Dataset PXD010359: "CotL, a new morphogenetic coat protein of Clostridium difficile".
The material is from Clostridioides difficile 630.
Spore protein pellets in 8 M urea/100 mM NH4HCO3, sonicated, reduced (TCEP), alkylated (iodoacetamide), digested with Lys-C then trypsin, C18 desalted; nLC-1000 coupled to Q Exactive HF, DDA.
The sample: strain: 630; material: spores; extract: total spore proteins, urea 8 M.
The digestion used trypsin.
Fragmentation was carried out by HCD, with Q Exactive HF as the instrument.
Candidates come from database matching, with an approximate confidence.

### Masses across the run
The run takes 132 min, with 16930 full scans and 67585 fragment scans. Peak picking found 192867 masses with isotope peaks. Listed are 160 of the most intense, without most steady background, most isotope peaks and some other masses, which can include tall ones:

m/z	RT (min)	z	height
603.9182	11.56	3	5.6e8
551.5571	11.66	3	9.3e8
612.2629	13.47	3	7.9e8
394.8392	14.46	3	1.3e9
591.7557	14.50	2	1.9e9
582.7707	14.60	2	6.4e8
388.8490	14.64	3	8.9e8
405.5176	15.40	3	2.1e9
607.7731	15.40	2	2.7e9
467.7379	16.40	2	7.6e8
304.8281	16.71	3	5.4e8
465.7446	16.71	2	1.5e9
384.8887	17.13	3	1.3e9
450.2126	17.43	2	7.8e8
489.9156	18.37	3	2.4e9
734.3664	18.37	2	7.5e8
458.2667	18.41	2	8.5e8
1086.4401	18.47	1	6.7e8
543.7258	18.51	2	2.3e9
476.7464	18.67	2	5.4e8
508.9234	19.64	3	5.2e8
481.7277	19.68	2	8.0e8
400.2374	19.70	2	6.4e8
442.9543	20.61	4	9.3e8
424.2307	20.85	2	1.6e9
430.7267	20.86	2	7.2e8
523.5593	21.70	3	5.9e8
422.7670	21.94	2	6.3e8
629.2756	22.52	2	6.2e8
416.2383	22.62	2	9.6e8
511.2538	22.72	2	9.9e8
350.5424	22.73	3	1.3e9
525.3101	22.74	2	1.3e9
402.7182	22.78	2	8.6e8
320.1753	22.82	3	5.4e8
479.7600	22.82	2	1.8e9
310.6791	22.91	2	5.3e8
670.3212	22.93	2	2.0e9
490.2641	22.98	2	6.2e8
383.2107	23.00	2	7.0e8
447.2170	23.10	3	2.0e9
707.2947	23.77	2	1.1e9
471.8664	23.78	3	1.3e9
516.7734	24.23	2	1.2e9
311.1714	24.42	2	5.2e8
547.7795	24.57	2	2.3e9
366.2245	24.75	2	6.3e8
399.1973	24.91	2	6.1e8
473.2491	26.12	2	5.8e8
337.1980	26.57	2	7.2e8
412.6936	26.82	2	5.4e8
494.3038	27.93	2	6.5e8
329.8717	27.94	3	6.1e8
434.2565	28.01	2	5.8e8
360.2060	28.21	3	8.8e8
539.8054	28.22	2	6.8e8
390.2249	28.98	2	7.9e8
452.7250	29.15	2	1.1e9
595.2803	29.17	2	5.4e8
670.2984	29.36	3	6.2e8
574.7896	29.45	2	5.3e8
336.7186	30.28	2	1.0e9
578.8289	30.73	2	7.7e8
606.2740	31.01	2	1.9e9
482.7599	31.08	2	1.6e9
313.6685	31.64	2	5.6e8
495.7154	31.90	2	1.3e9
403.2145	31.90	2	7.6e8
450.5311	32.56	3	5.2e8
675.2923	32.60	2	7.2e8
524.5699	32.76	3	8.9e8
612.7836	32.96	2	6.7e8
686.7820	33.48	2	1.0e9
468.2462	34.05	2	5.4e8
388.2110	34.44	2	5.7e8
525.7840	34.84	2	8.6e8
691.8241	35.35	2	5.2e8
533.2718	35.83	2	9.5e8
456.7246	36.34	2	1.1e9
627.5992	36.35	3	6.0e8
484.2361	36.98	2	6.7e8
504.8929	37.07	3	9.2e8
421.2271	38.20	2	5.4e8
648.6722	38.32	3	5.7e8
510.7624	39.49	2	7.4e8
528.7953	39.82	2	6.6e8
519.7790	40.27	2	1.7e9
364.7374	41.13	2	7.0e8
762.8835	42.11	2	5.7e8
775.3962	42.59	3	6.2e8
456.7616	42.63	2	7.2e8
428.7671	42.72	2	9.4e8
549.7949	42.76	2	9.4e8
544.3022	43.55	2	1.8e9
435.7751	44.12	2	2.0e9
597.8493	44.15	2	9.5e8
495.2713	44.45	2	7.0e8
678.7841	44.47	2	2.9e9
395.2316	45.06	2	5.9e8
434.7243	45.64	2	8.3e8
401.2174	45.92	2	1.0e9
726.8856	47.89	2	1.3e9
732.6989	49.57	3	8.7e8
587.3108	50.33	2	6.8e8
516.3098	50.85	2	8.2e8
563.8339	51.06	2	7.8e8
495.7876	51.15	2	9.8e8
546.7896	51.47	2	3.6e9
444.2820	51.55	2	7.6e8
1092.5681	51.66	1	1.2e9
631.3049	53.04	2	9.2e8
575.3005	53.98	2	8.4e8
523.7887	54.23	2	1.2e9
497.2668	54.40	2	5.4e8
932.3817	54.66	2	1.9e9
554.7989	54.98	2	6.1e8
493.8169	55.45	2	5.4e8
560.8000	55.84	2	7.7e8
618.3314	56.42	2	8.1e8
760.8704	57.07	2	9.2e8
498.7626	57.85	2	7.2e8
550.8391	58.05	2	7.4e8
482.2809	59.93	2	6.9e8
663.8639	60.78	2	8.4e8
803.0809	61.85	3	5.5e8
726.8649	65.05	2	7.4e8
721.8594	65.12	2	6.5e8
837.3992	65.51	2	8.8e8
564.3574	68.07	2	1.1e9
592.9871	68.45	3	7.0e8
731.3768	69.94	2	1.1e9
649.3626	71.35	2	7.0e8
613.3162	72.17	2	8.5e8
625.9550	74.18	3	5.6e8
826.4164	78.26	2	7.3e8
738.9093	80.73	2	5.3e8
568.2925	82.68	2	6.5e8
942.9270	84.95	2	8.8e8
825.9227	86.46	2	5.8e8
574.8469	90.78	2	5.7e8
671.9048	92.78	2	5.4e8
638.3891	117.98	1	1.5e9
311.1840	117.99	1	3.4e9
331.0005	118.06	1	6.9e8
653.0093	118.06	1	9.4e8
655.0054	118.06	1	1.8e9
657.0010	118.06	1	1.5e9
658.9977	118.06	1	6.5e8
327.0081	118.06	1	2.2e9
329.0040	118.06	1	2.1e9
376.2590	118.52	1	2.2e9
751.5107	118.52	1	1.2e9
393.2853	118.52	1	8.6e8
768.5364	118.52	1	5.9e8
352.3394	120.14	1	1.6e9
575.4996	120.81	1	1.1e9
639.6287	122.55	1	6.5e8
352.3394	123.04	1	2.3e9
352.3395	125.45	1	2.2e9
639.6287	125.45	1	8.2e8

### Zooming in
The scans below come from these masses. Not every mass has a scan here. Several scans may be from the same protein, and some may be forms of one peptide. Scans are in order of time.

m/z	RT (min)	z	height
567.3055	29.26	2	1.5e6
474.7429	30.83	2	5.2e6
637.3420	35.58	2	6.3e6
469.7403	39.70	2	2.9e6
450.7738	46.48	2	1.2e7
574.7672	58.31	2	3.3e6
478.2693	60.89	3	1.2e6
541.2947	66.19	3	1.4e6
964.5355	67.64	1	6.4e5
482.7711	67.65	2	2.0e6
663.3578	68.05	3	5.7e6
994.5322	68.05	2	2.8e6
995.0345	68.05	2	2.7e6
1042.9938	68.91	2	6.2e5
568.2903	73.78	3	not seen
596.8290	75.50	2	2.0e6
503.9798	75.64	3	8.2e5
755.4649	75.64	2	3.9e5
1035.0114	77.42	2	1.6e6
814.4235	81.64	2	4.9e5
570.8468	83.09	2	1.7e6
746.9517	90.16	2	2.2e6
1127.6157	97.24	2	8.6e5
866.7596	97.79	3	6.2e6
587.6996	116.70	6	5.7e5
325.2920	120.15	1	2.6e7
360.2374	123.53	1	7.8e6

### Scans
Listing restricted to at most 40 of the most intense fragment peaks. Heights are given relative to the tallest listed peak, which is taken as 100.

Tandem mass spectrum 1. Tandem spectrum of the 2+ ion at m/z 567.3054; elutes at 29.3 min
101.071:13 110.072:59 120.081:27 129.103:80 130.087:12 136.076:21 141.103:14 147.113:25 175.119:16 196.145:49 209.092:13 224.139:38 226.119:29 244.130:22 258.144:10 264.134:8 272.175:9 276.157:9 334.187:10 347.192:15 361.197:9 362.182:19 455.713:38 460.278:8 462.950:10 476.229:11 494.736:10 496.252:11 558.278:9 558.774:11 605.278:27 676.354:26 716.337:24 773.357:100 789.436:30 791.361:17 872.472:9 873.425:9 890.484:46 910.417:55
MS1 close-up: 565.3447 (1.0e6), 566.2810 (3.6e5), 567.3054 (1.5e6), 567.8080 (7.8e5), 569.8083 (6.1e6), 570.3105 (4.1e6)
Candidate: DKTLSEIAEK [confident]
Ion assignments: 147.11 (y1) | 276.16 (y2) | 347.19 (y3) | 460.28 (y4) | 676.35 (y6) | 789.44 (y7) | 890.48 (y8) | 244.13 (b2) | 129.10 (y1-H2O) | 130.09 (y1-NH3) | 258.14 (y2-H2O) | 872.47 (y8-H2O) | 226.12 (b2-H2O)

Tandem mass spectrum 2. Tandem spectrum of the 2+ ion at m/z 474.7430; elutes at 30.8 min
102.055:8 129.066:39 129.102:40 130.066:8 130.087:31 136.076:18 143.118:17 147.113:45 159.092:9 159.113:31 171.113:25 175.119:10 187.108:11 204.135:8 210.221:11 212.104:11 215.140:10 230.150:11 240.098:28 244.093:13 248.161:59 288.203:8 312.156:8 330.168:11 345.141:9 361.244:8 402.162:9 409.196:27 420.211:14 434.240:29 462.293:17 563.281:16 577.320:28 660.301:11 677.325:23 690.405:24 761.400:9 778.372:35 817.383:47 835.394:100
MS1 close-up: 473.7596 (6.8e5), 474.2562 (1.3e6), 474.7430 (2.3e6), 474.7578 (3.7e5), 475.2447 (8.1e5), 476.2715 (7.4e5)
Candidate: LGTNEWTK [confident]
Ion assignments: 147.11 (y1) | 248.16 (y2) | 434.24 (y3) | 563.28 (y4) | 677.33 (y5) | 778.37 (y6) | 835.39 (y7) | 171.11 (b2) | 129.10 (y1-H2O) | 130.09 (y1-NH3) | 230.15 (y2-H2O) | 660.30 (y5-NH3) | 817.38 (y7-H2O) | 409.20 (y7-H2O^2) | 143.12 (a2) | 244.09 (int(NE)) | 345.14 (int(TNE)) | 402.16 (int(GTNE)) | 102.06 (E immonium) | 159.09 (W immonium)

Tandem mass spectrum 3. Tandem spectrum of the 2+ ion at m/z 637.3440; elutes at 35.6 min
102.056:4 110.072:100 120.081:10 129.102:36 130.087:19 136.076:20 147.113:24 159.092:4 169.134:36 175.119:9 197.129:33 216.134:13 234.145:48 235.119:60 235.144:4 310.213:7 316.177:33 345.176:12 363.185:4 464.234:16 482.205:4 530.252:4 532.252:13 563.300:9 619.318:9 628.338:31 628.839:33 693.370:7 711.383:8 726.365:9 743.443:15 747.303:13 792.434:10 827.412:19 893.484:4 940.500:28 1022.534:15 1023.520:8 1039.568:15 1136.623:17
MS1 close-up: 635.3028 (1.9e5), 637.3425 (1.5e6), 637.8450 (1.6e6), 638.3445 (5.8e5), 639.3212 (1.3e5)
Candidate: HPVITYVTESK [confident]
Ion assignments: 147.11 (y1) | 234.15 (y2) | 363.19 (y3) | 464.23 (y4) | 563.30 (y5) | 726.37 (y6) | 827.41 (y7) | 940.50 (y8) | 1039.57 (y9) | 1136.62 (y10) | 235.12 (b2) | 711.38 (b6) | 129.10 (y1-H2O) | 130.09 (y1-NH3) | 216.13 (y2-H2O) | 345.18 (y3-H2O) | 316.18 (b3-H2O) | 693.37 (b6-H2O) | 792.43 (b7-H2O) | 893.48 (b8-H2O) | 1022.53 (b9-H2O) | 628.34 (parent-H2O^2) | 169.13 (int(PV-CO)) | 197.13 (int(PV)) | 310.21 (int(PVI)) | 102.06 (E immonium) | 110.07 (H immonium) | 136.08 (Y immonium) | 628.84 (parent-H2O^2 13C)

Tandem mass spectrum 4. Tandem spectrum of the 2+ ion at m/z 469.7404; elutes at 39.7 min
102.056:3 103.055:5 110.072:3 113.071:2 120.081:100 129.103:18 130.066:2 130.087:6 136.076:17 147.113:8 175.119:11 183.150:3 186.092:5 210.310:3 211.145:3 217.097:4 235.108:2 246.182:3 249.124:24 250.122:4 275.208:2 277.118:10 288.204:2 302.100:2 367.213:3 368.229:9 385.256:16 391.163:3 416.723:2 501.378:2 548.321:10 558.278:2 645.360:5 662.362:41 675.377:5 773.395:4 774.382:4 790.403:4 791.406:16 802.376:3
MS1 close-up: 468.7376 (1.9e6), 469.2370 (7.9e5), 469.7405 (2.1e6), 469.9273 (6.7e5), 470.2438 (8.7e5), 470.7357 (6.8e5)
Candidate: FENYPLR [confident]
Ion assignments: 175.12 (y1) | 288.20 (y2) | 385.26 (y3) | 548.32 (y4) | 662.36 (y5) | 791.41 (y6) | 277.12 (b2) | 391.16 (b3) | 368.23 (y3-NH3) | 773.40 (y6-H2O) | 774.38 (y6-NH3) | 249.12 (a2) | 183.15 (int(PL-CO)) | 211.15 (int(PL)) | 102.06 (E immonium) | 120.08 (F immonium) | 136.08 (Y immonium)

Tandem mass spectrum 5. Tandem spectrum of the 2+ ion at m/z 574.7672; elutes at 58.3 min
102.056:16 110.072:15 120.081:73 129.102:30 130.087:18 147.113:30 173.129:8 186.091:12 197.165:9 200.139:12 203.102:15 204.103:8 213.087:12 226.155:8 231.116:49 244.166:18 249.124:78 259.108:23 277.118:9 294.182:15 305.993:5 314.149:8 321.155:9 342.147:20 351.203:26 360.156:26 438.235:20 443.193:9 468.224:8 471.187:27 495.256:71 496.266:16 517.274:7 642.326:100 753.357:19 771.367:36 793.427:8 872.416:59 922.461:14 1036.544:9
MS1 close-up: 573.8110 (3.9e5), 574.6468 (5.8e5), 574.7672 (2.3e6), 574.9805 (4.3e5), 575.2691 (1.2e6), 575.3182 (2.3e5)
Candidate: EFTEFGSGFK [confident]
Ion assignments: 147.11 (y1) | 294.18 (y2) | 351.20 (y3) | 438.24 (y4) | 495.26 (y5) | 642.33 (y6) | 771.37 (y7) | 872.42 (y8) | 277.12 (b2) | 129.10 (y1-H2O) | 130.09 (y1-NH3) | 753.36 (y7-H2O) | 259.11 (b2-H2O) | 360.16 (b3-H2O) | 102.06 (a1) | 249.12 (a2) | 120.08 (F immonium)

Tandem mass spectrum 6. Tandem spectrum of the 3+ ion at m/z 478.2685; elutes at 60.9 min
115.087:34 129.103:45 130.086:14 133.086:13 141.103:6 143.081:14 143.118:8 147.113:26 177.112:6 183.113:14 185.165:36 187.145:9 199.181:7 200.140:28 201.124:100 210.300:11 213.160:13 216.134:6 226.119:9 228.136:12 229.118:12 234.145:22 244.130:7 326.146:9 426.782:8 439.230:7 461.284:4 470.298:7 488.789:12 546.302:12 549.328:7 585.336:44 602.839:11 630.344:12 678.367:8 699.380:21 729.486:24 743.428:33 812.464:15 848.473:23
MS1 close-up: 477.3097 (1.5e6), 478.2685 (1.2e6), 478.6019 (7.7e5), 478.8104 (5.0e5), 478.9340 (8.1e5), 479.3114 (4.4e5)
Candidate: DLLDKGLETTISK [confident]
Ion assignments: 147.11 (y1) | 234.15 (y2) | 549.33 (y5) | 678.37 (y6) | 848.47 (y8) | 488.79 (y9^2) | 546.30 (y10^2) | 602.84 (y11^2) | 229.12 (b2) | 129.10 (y1-H2O) | 130.09 (y1-NH3) | 216.13 (y2-H2O) | 201.12 (a2) | 244.13 (int(DK)) | 470.30 (int(LLDK))

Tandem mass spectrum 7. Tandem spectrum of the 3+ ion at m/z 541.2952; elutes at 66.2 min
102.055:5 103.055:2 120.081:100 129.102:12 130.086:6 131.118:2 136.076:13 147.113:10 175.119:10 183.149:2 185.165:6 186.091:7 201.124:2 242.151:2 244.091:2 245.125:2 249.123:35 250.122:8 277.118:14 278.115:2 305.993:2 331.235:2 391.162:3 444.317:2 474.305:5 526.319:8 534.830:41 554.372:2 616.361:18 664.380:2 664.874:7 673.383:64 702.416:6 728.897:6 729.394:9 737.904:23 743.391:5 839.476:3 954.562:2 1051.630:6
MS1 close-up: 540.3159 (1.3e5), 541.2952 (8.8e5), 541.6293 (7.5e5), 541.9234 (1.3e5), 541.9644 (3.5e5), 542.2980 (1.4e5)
Compared with scan 4, the neutral mass is about 683.40 Da heavier. Recurring here: that scan's b2, b3 and y1.
Candidate: FENYPLRVEVLSR [confident]
Ion assignments: 175.12 (y1) | 474.31 (y4) | 702.42 (y6) | 534.83 (y9^2) | 616.36 (y10^2) | 673.38 (y11^2) | 737.90 (y12^2) | 277.12 (b2) | 391.16 (b3) | 245.13 (y2-NH3) | 1051.63 (y9-NH3) | 526.32 (y9-NH3^2) | 664.38 (y11-H2O^2) | 664.87 (y11-NH3^2) | 728.90 (y12-H2O^2) | 729.39 (y12-NH3^2) | 249.12 (a2) | 201.12 (int(LS)) | 244.09 (int(EN)) | 278.12 (int(NY)) | 102.06 (E immonium) | 120.08 (F immonium) | 136.08 (Y immonium)

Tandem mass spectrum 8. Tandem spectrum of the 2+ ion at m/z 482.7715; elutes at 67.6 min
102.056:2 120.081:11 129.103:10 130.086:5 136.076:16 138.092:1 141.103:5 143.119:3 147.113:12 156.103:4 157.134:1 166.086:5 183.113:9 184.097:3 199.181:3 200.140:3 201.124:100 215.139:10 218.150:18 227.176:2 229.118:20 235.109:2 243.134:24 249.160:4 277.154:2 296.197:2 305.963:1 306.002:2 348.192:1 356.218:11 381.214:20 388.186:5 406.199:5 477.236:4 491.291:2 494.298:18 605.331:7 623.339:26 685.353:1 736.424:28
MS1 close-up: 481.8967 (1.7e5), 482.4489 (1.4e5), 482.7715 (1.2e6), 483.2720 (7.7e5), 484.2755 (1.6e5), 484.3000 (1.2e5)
Candidate: DLIELYAK [confident]
Ion assignments: 147.11 (y1) | 218.15 (y2) | 381.21 (y3) | 494.30 (y4) | 623.34 (y5) | 736.42 (y6) | 229.12 (b2) | 129.10 (y1-H2O) | 130.09 (y1-NH3) | 200.14 (y2-H2O) | 605.33 (y5-H2O) | 201.12 (a2) | 199.18 (int(LI-CO)) | 215.14 (int(IE-CO)) | 227.18 (int(LI)) | 235.11 (int(YA)) | 243.13 (int(IE)) | 249.16 (int(LY-CO)) | 277.15 (int(LY)) | 348.19 (int(LYA)) | 356.22 (int(LIE)) | 388.19 (int(ELY-H2O)) | 406.20 (int(ELY)) | 477.24 (int(ELYA)) | 102.06 (E immonium) | 136.08 (Y immonium)

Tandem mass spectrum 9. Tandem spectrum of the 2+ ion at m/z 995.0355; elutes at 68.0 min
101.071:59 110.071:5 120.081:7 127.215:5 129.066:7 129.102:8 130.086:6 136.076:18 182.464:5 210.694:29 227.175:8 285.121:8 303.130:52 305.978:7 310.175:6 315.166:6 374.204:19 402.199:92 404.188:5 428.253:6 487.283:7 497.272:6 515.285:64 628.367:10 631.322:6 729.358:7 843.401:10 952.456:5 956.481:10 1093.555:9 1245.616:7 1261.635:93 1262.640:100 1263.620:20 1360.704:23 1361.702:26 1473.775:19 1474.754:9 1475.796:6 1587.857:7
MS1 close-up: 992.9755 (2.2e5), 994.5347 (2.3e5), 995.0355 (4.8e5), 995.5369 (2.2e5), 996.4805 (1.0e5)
Candidate: SSQVIIVPAHINSGFQYK picked at isotope +1 [confident]
Ion assignments: 310.18 (y2) | 729.36 (y6) | 843.40 (y7) | 956.48 (y8) | 1093.56 (y9) | 1261.64 (y11) | 631.32 (y11^2) | 1360.70 (y12) | 303.13 (b3) | 402.20 (b4) | 515.29 (b5) | 628.37 (b6) | 129.10 (y1-H2O) | 130.09 (y1-NH3) | 285.12 (b3-H2O) | 497.27 (b5-H2O) | 374.20 (a4) | 227.18 (int(II)) | 315.17 (int(SQV)) | 428.25 (int(SQVI)) | 101.07 (Q immonium) | 110.07 (H immonium) | 120.08 (F immonium) | 136.08 (Y immonium) | 1262.64 (y11 13C) | 1361.70 (y12 13C)

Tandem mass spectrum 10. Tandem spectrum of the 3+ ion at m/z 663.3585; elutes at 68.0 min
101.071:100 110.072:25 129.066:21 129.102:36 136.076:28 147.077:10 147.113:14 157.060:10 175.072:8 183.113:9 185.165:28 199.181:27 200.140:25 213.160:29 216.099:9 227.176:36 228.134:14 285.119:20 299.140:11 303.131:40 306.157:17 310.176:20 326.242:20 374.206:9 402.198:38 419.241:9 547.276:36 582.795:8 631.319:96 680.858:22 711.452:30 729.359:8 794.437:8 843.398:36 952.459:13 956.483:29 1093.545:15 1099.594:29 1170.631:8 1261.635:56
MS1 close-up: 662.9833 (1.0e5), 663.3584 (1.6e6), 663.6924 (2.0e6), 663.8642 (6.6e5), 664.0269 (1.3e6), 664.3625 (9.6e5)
Candidate: SSQVIIVPAHINSGFQYK [confident]
Ion assignments: 147.11 (y1) | 310.18 (y2) | 729.36 (y6) | 843.40 (y7) | 956.48 (y8) | 1093.55 (y9) | 547.28 (y9^2) | 582.80 (y10^2) | 1261.64 (y11) | 631.32 (y11^2) | 680.86 (y12^2) | 175.07 (b2) | 303.13 (b3) | 402.20 (b4) | 129.10 (y1-H2O) | 157.06 (b2-H2O) | 285.12 (b3-H2O) | 147.08 (a2) | 374.21 (a4) | 185.17 (int(VI-CO)) | 199.18 (int(II-CO)) | 200.14 (int(QV-CO)) | 213.16 (int(VI)) | 216.10 (int(SQ)) | 227.18 (int(II)) | 228.13 (int(QV)) | 306.16 (int(PAH)) | 326.24 (int(VII)) | 419.24 (int(PAHI)) | 101.07 (Q immonium) | 110.07 (H immonium) | 136.08 (Y immonium)

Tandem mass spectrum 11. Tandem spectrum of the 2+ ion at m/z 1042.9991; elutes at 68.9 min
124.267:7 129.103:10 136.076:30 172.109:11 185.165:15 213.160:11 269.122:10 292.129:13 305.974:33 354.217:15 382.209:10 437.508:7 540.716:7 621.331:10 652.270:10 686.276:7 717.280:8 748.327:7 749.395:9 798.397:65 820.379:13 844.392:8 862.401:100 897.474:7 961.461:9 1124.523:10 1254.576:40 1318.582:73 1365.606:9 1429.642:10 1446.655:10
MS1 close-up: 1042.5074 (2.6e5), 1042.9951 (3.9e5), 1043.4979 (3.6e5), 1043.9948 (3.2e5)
Candidate: IVYQGGDN(+0.98)LYVPIDQM(+15.99)DK [tentative]; or IVYQGGDNLYVPIDQM(+15.99)DK picked at isotope +1 [doubtful]; or IVYQ(+0.98)GGDNLYVPIDQM(+15.99)DK [doubtful]
A deamidated peptide is hard to tell from a heavier isotope of the unmodified one.
Ion assignments (best match): 652.27 (y5) | 862.40 (y7) | 213.16 (b2) | 961.46 (b9) | 1124.52 (b10) | 129.10 (y1-H2O) | 748.33 (y6-NH3) | 798.40 (y7-CH4SO) | 844.39 (y7-H2O) | 897.47 (y8-CH4SO) | 185.17 (a2) | 136.08 (Y immonium)

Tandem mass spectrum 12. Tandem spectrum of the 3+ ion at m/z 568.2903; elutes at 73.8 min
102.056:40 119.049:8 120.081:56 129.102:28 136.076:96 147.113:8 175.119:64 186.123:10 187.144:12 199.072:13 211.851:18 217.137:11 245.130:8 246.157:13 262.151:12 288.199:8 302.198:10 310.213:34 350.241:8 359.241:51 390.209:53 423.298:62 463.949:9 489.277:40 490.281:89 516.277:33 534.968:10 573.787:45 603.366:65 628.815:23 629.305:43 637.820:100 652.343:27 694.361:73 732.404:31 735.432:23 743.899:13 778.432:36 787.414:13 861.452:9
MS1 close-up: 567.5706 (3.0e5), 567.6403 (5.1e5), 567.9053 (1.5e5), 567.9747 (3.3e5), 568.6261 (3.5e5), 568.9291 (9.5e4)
Candidate: ESVIQDEIERELSR [confident]
Ion assignments: 175.12 (y1) | 262.15 (y2) | 516.28 (y8^2) | 573.79 (y9^2) | 637.82 (y10^2) | 694.36 (y11^2) | 743.90 (y12^2) | 787.41 (y13^2) | 628.82 (y10-H2O^2) | 629.31 (y10-NH3^2) | 199.07 (b2-H2O) | 102.06 (a1)

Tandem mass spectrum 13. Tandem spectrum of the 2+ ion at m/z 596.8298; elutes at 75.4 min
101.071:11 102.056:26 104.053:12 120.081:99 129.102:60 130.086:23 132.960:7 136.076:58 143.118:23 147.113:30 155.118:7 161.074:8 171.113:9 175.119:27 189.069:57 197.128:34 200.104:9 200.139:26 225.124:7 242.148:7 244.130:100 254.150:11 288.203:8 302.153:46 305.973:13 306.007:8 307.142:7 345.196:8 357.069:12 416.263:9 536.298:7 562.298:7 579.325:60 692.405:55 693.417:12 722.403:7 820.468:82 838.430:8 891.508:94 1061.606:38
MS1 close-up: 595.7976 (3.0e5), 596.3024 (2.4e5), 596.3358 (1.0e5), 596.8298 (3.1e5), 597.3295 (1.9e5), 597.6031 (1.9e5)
Candidate: MGLAQLYQLR [confident]
Ion assignments: 175.12 (y1) | 288.20 (y2) | 416.26 (y3) | 579.33 (y4) | 692.41 (y5) | 820.47 (y6) | 891.51 (y7) | 1061.61 (y9) | 189.07 (b2) | 302.15 (b3) | 562.30 (y4-NH3) | 161.07 (a2) | 143.12 (int(GL-CO)) | 171.11 (int(GL)) | 200.10 (int(AQ)) | 101.07 (Q immonium) | 104.05 (M immonium) | 136.08 (Y immonium)

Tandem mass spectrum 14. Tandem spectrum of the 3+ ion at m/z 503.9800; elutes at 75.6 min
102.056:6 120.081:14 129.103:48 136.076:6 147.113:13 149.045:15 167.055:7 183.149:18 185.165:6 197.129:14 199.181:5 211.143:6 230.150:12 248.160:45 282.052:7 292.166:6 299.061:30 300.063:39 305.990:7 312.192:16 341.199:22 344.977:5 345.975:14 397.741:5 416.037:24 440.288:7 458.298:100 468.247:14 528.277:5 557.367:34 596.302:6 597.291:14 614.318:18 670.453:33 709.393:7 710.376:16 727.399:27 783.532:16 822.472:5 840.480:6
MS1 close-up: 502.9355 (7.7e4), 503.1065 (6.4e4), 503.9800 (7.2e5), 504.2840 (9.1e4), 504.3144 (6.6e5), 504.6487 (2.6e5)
Candidate: QLKDEILLVPITK [confident]
Ion assignments: 147.11 (y1) | 248.16 (y2) | 458.30 (y4) | 557.37 (y5) | 670.45 (y6) | 783.53 (y7) | 614.32 (b5) | 727.40 (b6) | 840.48 (b7) | 129.10 (y1-H2O) | 230.15 (y2-H2O) | 440.29 (y4-H2O) | 468.25 (b4-NH3) | 596.30 (b5-H2O) | 597.29 (b5-NH3) | 709.39 (b6-H2O) | 710.38 (b6-NH3) | 822.47 (b7-H2O) | 183.15 (int(PI-CO)) | 197.13 (int(VP)) | 211.14 (int(PI)) | 312.19 (int(PIT)) | 102.06 (E immonium)

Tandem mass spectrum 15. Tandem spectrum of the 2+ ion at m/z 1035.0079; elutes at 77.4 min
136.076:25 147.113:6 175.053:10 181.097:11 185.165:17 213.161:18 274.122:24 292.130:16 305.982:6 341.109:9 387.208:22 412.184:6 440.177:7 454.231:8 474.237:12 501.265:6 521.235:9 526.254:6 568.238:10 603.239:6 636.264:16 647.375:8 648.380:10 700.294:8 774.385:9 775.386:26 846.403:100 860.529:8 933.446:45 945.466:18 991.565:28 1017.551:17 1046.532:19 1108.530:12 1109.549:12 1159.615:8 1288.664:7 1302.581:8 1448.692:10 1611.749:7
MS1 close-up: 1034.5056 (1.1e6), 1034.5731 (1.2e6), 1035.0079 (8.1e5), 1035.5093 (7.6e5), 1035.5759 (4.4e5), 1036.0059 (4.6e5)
Candidate: IVYQGGDNLYVPIDQMDK picked at isotope +1 [fairly confident]
Ion assignments: 147.11 (y1) | 521.24 (y4) | 636.26 (y5) | 846.40 (y7) | 945.47 (y8) | 1108.53 (y9) | 213.16 (b2) | 185.17 (a2) | 454.23 (int(PIDQ)) | 700.29 (int(PIDQMD)) | 136.08 (Y immonium)

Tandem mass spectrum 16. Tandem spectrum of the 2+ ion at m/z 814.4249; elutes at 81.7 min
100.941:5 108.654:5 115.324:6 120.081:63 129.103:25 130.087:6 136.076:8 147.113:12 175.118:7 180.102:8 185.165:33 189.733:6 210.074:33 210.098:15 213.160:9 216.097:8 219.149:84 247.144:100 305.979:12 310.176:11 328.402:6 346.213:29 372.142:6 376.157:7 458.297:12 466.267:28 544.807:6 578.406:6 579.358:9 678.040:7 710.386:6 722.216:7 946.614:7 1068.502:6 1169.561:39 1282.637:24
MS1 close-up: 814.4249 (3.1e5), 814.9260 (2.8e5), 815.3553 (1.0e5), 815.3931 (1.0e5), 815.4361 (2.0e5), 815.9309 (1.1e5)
Candidate: FVVITDNEMIGVYK [confident]
Ion assignments: 147.11 (y1) | 310.18 (y2) | 466.27 (y4) | 710.39 (y6) | 1068.50 (y9) | 1169.56 (y10) | 1282.64 (y11) | 247.14 (b2) | 346.21 (b3) | 129.10 (y1-H2O) | 130.09 (y1-NH3) | 219.15 (a2) | 185.17 (int(VI-CO)) | 213.16 (int(VI)) | 120.08 (F immonium) | 136.08 (Y immonium)

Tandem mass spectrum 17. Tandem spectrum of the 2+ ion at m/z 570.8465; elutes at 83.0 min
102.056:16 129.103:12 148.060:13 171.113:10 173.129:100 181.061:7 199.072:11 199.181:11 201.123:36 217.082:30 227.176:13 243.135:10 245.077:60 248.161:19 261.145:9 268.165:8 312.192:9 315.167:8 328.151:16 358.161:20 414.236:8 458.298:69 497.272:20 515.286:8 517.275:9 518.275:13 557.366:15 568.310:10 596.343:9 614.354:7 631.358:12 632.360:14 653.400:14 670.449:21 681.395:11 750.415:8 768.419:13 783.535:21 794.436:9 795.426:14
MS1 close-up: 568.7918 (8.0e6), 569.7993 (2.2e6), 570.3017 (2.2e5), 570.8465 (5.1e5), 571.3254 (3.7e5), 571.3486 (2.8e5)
Relative to scan 14, this peptide measures about 369.24 Da lighter. The peaks in common include that scan's y2, y4, y5, y6 and y7. Moved by the same mass: scan 14's b5 to 245.08 (b2 here), b6 to 358.16 (b3 here).
Candidate: DEILLVPITK [confident]
Ion assignments: 248.16 (y2) | 458.30 (y4) | 557.37 (y5) | 670.45 (y6) | 783.54 (y7) | 245.08 (b2) | 358.16 (b3) | 129.10 (y1-H2O) | 217.08 (a2) | 312.19 (int(PIT)) | 102.06 (E immonium)

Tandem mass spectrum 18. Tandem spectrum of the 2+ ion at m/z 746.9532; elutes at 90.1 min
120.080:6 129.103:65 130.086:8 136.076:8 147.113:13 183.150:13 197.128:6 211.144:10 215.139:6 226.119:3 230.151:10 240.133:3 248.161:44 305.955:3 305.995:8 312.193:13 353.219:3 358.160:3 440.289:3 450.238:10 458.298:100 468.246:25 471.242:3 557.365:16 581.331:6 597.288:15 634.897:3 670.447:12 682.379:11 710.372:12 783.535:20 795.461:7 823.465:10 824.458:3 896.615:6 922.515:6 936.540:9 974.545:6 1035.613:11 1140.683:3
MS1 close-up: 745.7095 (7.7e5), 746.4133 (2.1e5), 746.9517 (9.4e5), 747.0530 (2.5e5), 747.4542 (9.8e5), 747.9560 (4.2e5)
Against scan 14, the neutral mass is about 17.03 Da lighter. Shared peaks include that scan's y1, y2, y4, y5, y6 and y7. Moved by the same mass: that scan's b5 to 597.29, b6 to 710.37, b7 to 823.47.
Candidate: (-17.03)-QLKDEILLVPITK [confident]
Ion assignments: 147.11 (y1) | 248.16 (y2) | 458.30 (y4) | 557.37 (y5) | 670.45 (y6) | 783.54 (y7) | 896.62 (y8) | 1140.68 (y10) | 634.90 (y11^2) | 353.22 (b3) | 468.25 (b4) | 597.29 (b5) | 710.37 (b6) | 823.47 (b7) | 936.54 (b8) | 1035.61 (b9) | 129.10 (y1-H2O) | 130.09 (y1-NH3) | 230.15 (y2-H2O) | 440.29 (y4-H2O) | 450.24 (b4-H2O) | 197.13 (a2) | 682.38 (a6) | 795.46 (a7) | 183.15 (int(PI-CO)) | 211.14 (int(PI)) | 215.14 (int(IT)) | 312.19 (int(PIT)) | 358.16 (int(DEI)) | 471.24 (int(DEIL))

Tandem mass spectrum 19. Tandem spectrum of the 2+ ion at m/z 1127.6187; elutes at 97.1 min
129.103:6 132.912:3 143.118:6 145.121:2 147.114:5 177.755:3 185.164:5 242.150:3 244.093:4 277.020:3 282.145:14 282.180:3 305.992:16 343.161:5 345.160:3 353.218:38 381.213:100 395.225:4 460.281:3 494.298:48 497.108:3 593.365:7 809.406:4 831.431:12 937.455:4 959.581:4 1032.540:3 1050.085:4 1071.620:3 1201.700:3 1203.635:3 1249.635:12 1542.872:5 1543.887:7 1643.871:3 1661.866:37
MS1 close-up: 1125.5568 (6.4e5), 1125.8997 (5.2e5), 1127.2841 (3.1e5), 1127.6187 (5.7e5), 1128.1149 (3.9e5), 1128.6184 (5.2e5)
Candidate: (-17.03)-QVAVLVPTTILAQQHYNTFK [fairly confident]
Ion assignments: 147.11 (y1) | 395.23 (y3) | 937.46 (y7) | 1249.64 (y10) | 1661.87 (y14) | 831.43 (y14^2) | 282.15 (b3) | 381.21 (b4) | 494.30 (b5) | 593.37 (b6) | 129.10 (y1-H2O) | 1643.87 (y14-H2O) | 353.22 (a4)

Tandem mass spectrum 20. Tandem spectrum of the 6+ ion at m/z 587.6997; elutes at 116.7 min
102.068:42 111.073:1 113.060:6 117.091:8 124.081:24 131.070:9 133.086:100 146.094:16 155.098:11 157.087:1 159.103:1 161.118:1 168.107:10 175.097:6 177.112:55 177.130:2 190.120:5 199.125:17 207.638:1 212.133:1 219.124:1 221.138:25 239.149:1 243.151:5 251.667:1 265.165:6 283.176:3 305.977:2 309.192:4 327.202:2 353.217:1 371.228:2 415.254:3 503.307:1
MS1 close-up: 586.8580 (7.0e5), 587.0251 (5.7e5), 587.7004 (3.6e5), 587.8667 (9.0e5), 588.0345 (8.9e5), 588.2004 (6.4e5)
Candidate: no reliable match

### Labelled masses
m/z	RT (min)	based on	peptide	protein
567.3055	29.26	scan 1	DKTLSEIAEK	mfd
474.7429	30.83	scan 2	LGTNEWTK	mfd
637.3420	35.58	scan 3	HPVITYVTESK	mfd
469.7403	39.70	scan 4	FENYPLR	mfd
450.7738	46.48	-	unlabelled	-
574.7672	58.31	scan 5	EFTEFGSGFK	mfd
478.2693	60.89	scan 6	DLLDKGLETTISK	mfd
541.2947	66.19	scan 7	FENYPLRVEVLSR	mfd
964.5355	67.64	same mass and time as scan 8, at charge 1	DLIELYAK	mfd
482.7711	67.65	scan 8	DLIELYAK	mfd
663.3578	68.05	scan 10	SSQVIIVPAHINSGFQYK	mfd
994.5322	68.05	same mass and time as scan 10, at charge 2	SSQVIIVPAHINSGFQYK	mfd
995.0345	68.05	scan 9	SSQVIIVPAHINSGFQYK picked at isotope +1	mfd
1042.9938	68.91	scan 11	IVYQGGDN(+0.98)LYVPIDQM(+15.99)DK (uncertain)	mfd
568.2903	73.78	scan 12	ESVIQDEIERELSR	mfd
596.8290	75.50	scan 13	MGLAQLYQLR	mfd
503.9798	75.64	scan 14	QLKDEILLVPITK	mfd
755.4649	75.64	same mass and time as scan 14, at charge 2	QLKDEILLVPITK	mfd
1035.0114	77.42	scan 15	IVYQGGDNLYVPIDQMDK picked at isotope +1	mfd
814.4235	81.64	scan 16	FVVITDNEMIGVYK	mfd
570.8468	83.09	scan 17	DEILLVPITK	mfd
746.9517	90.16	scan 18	(-17.03)-QLKDEILLVPITK	mfd
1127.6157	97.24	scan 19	(-17.03)-QVAVLVPTTILAQQHYNTFK	mfd
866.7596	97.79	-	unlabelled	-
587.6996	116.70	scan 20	unlabelled	-
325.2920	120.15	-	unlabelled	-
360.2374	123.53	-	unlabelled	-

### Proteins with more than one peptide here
- Scans 1, 2, 3, 4, 5, 6, 7, 8, 9, 10, 11, 12, 13, 14, 15, 16, 17, 18 and 19: 16 peptides of Transcription-repair-coupling factor (mfd, Q181A0). These scans cover residues 416-428, 436-453, 457-470, 526-543, 560-567, 582-589, 666-685, 688-700, 799-823, 906-915, 934-943, 950-959 and 1090-1102 of its 1128 residues.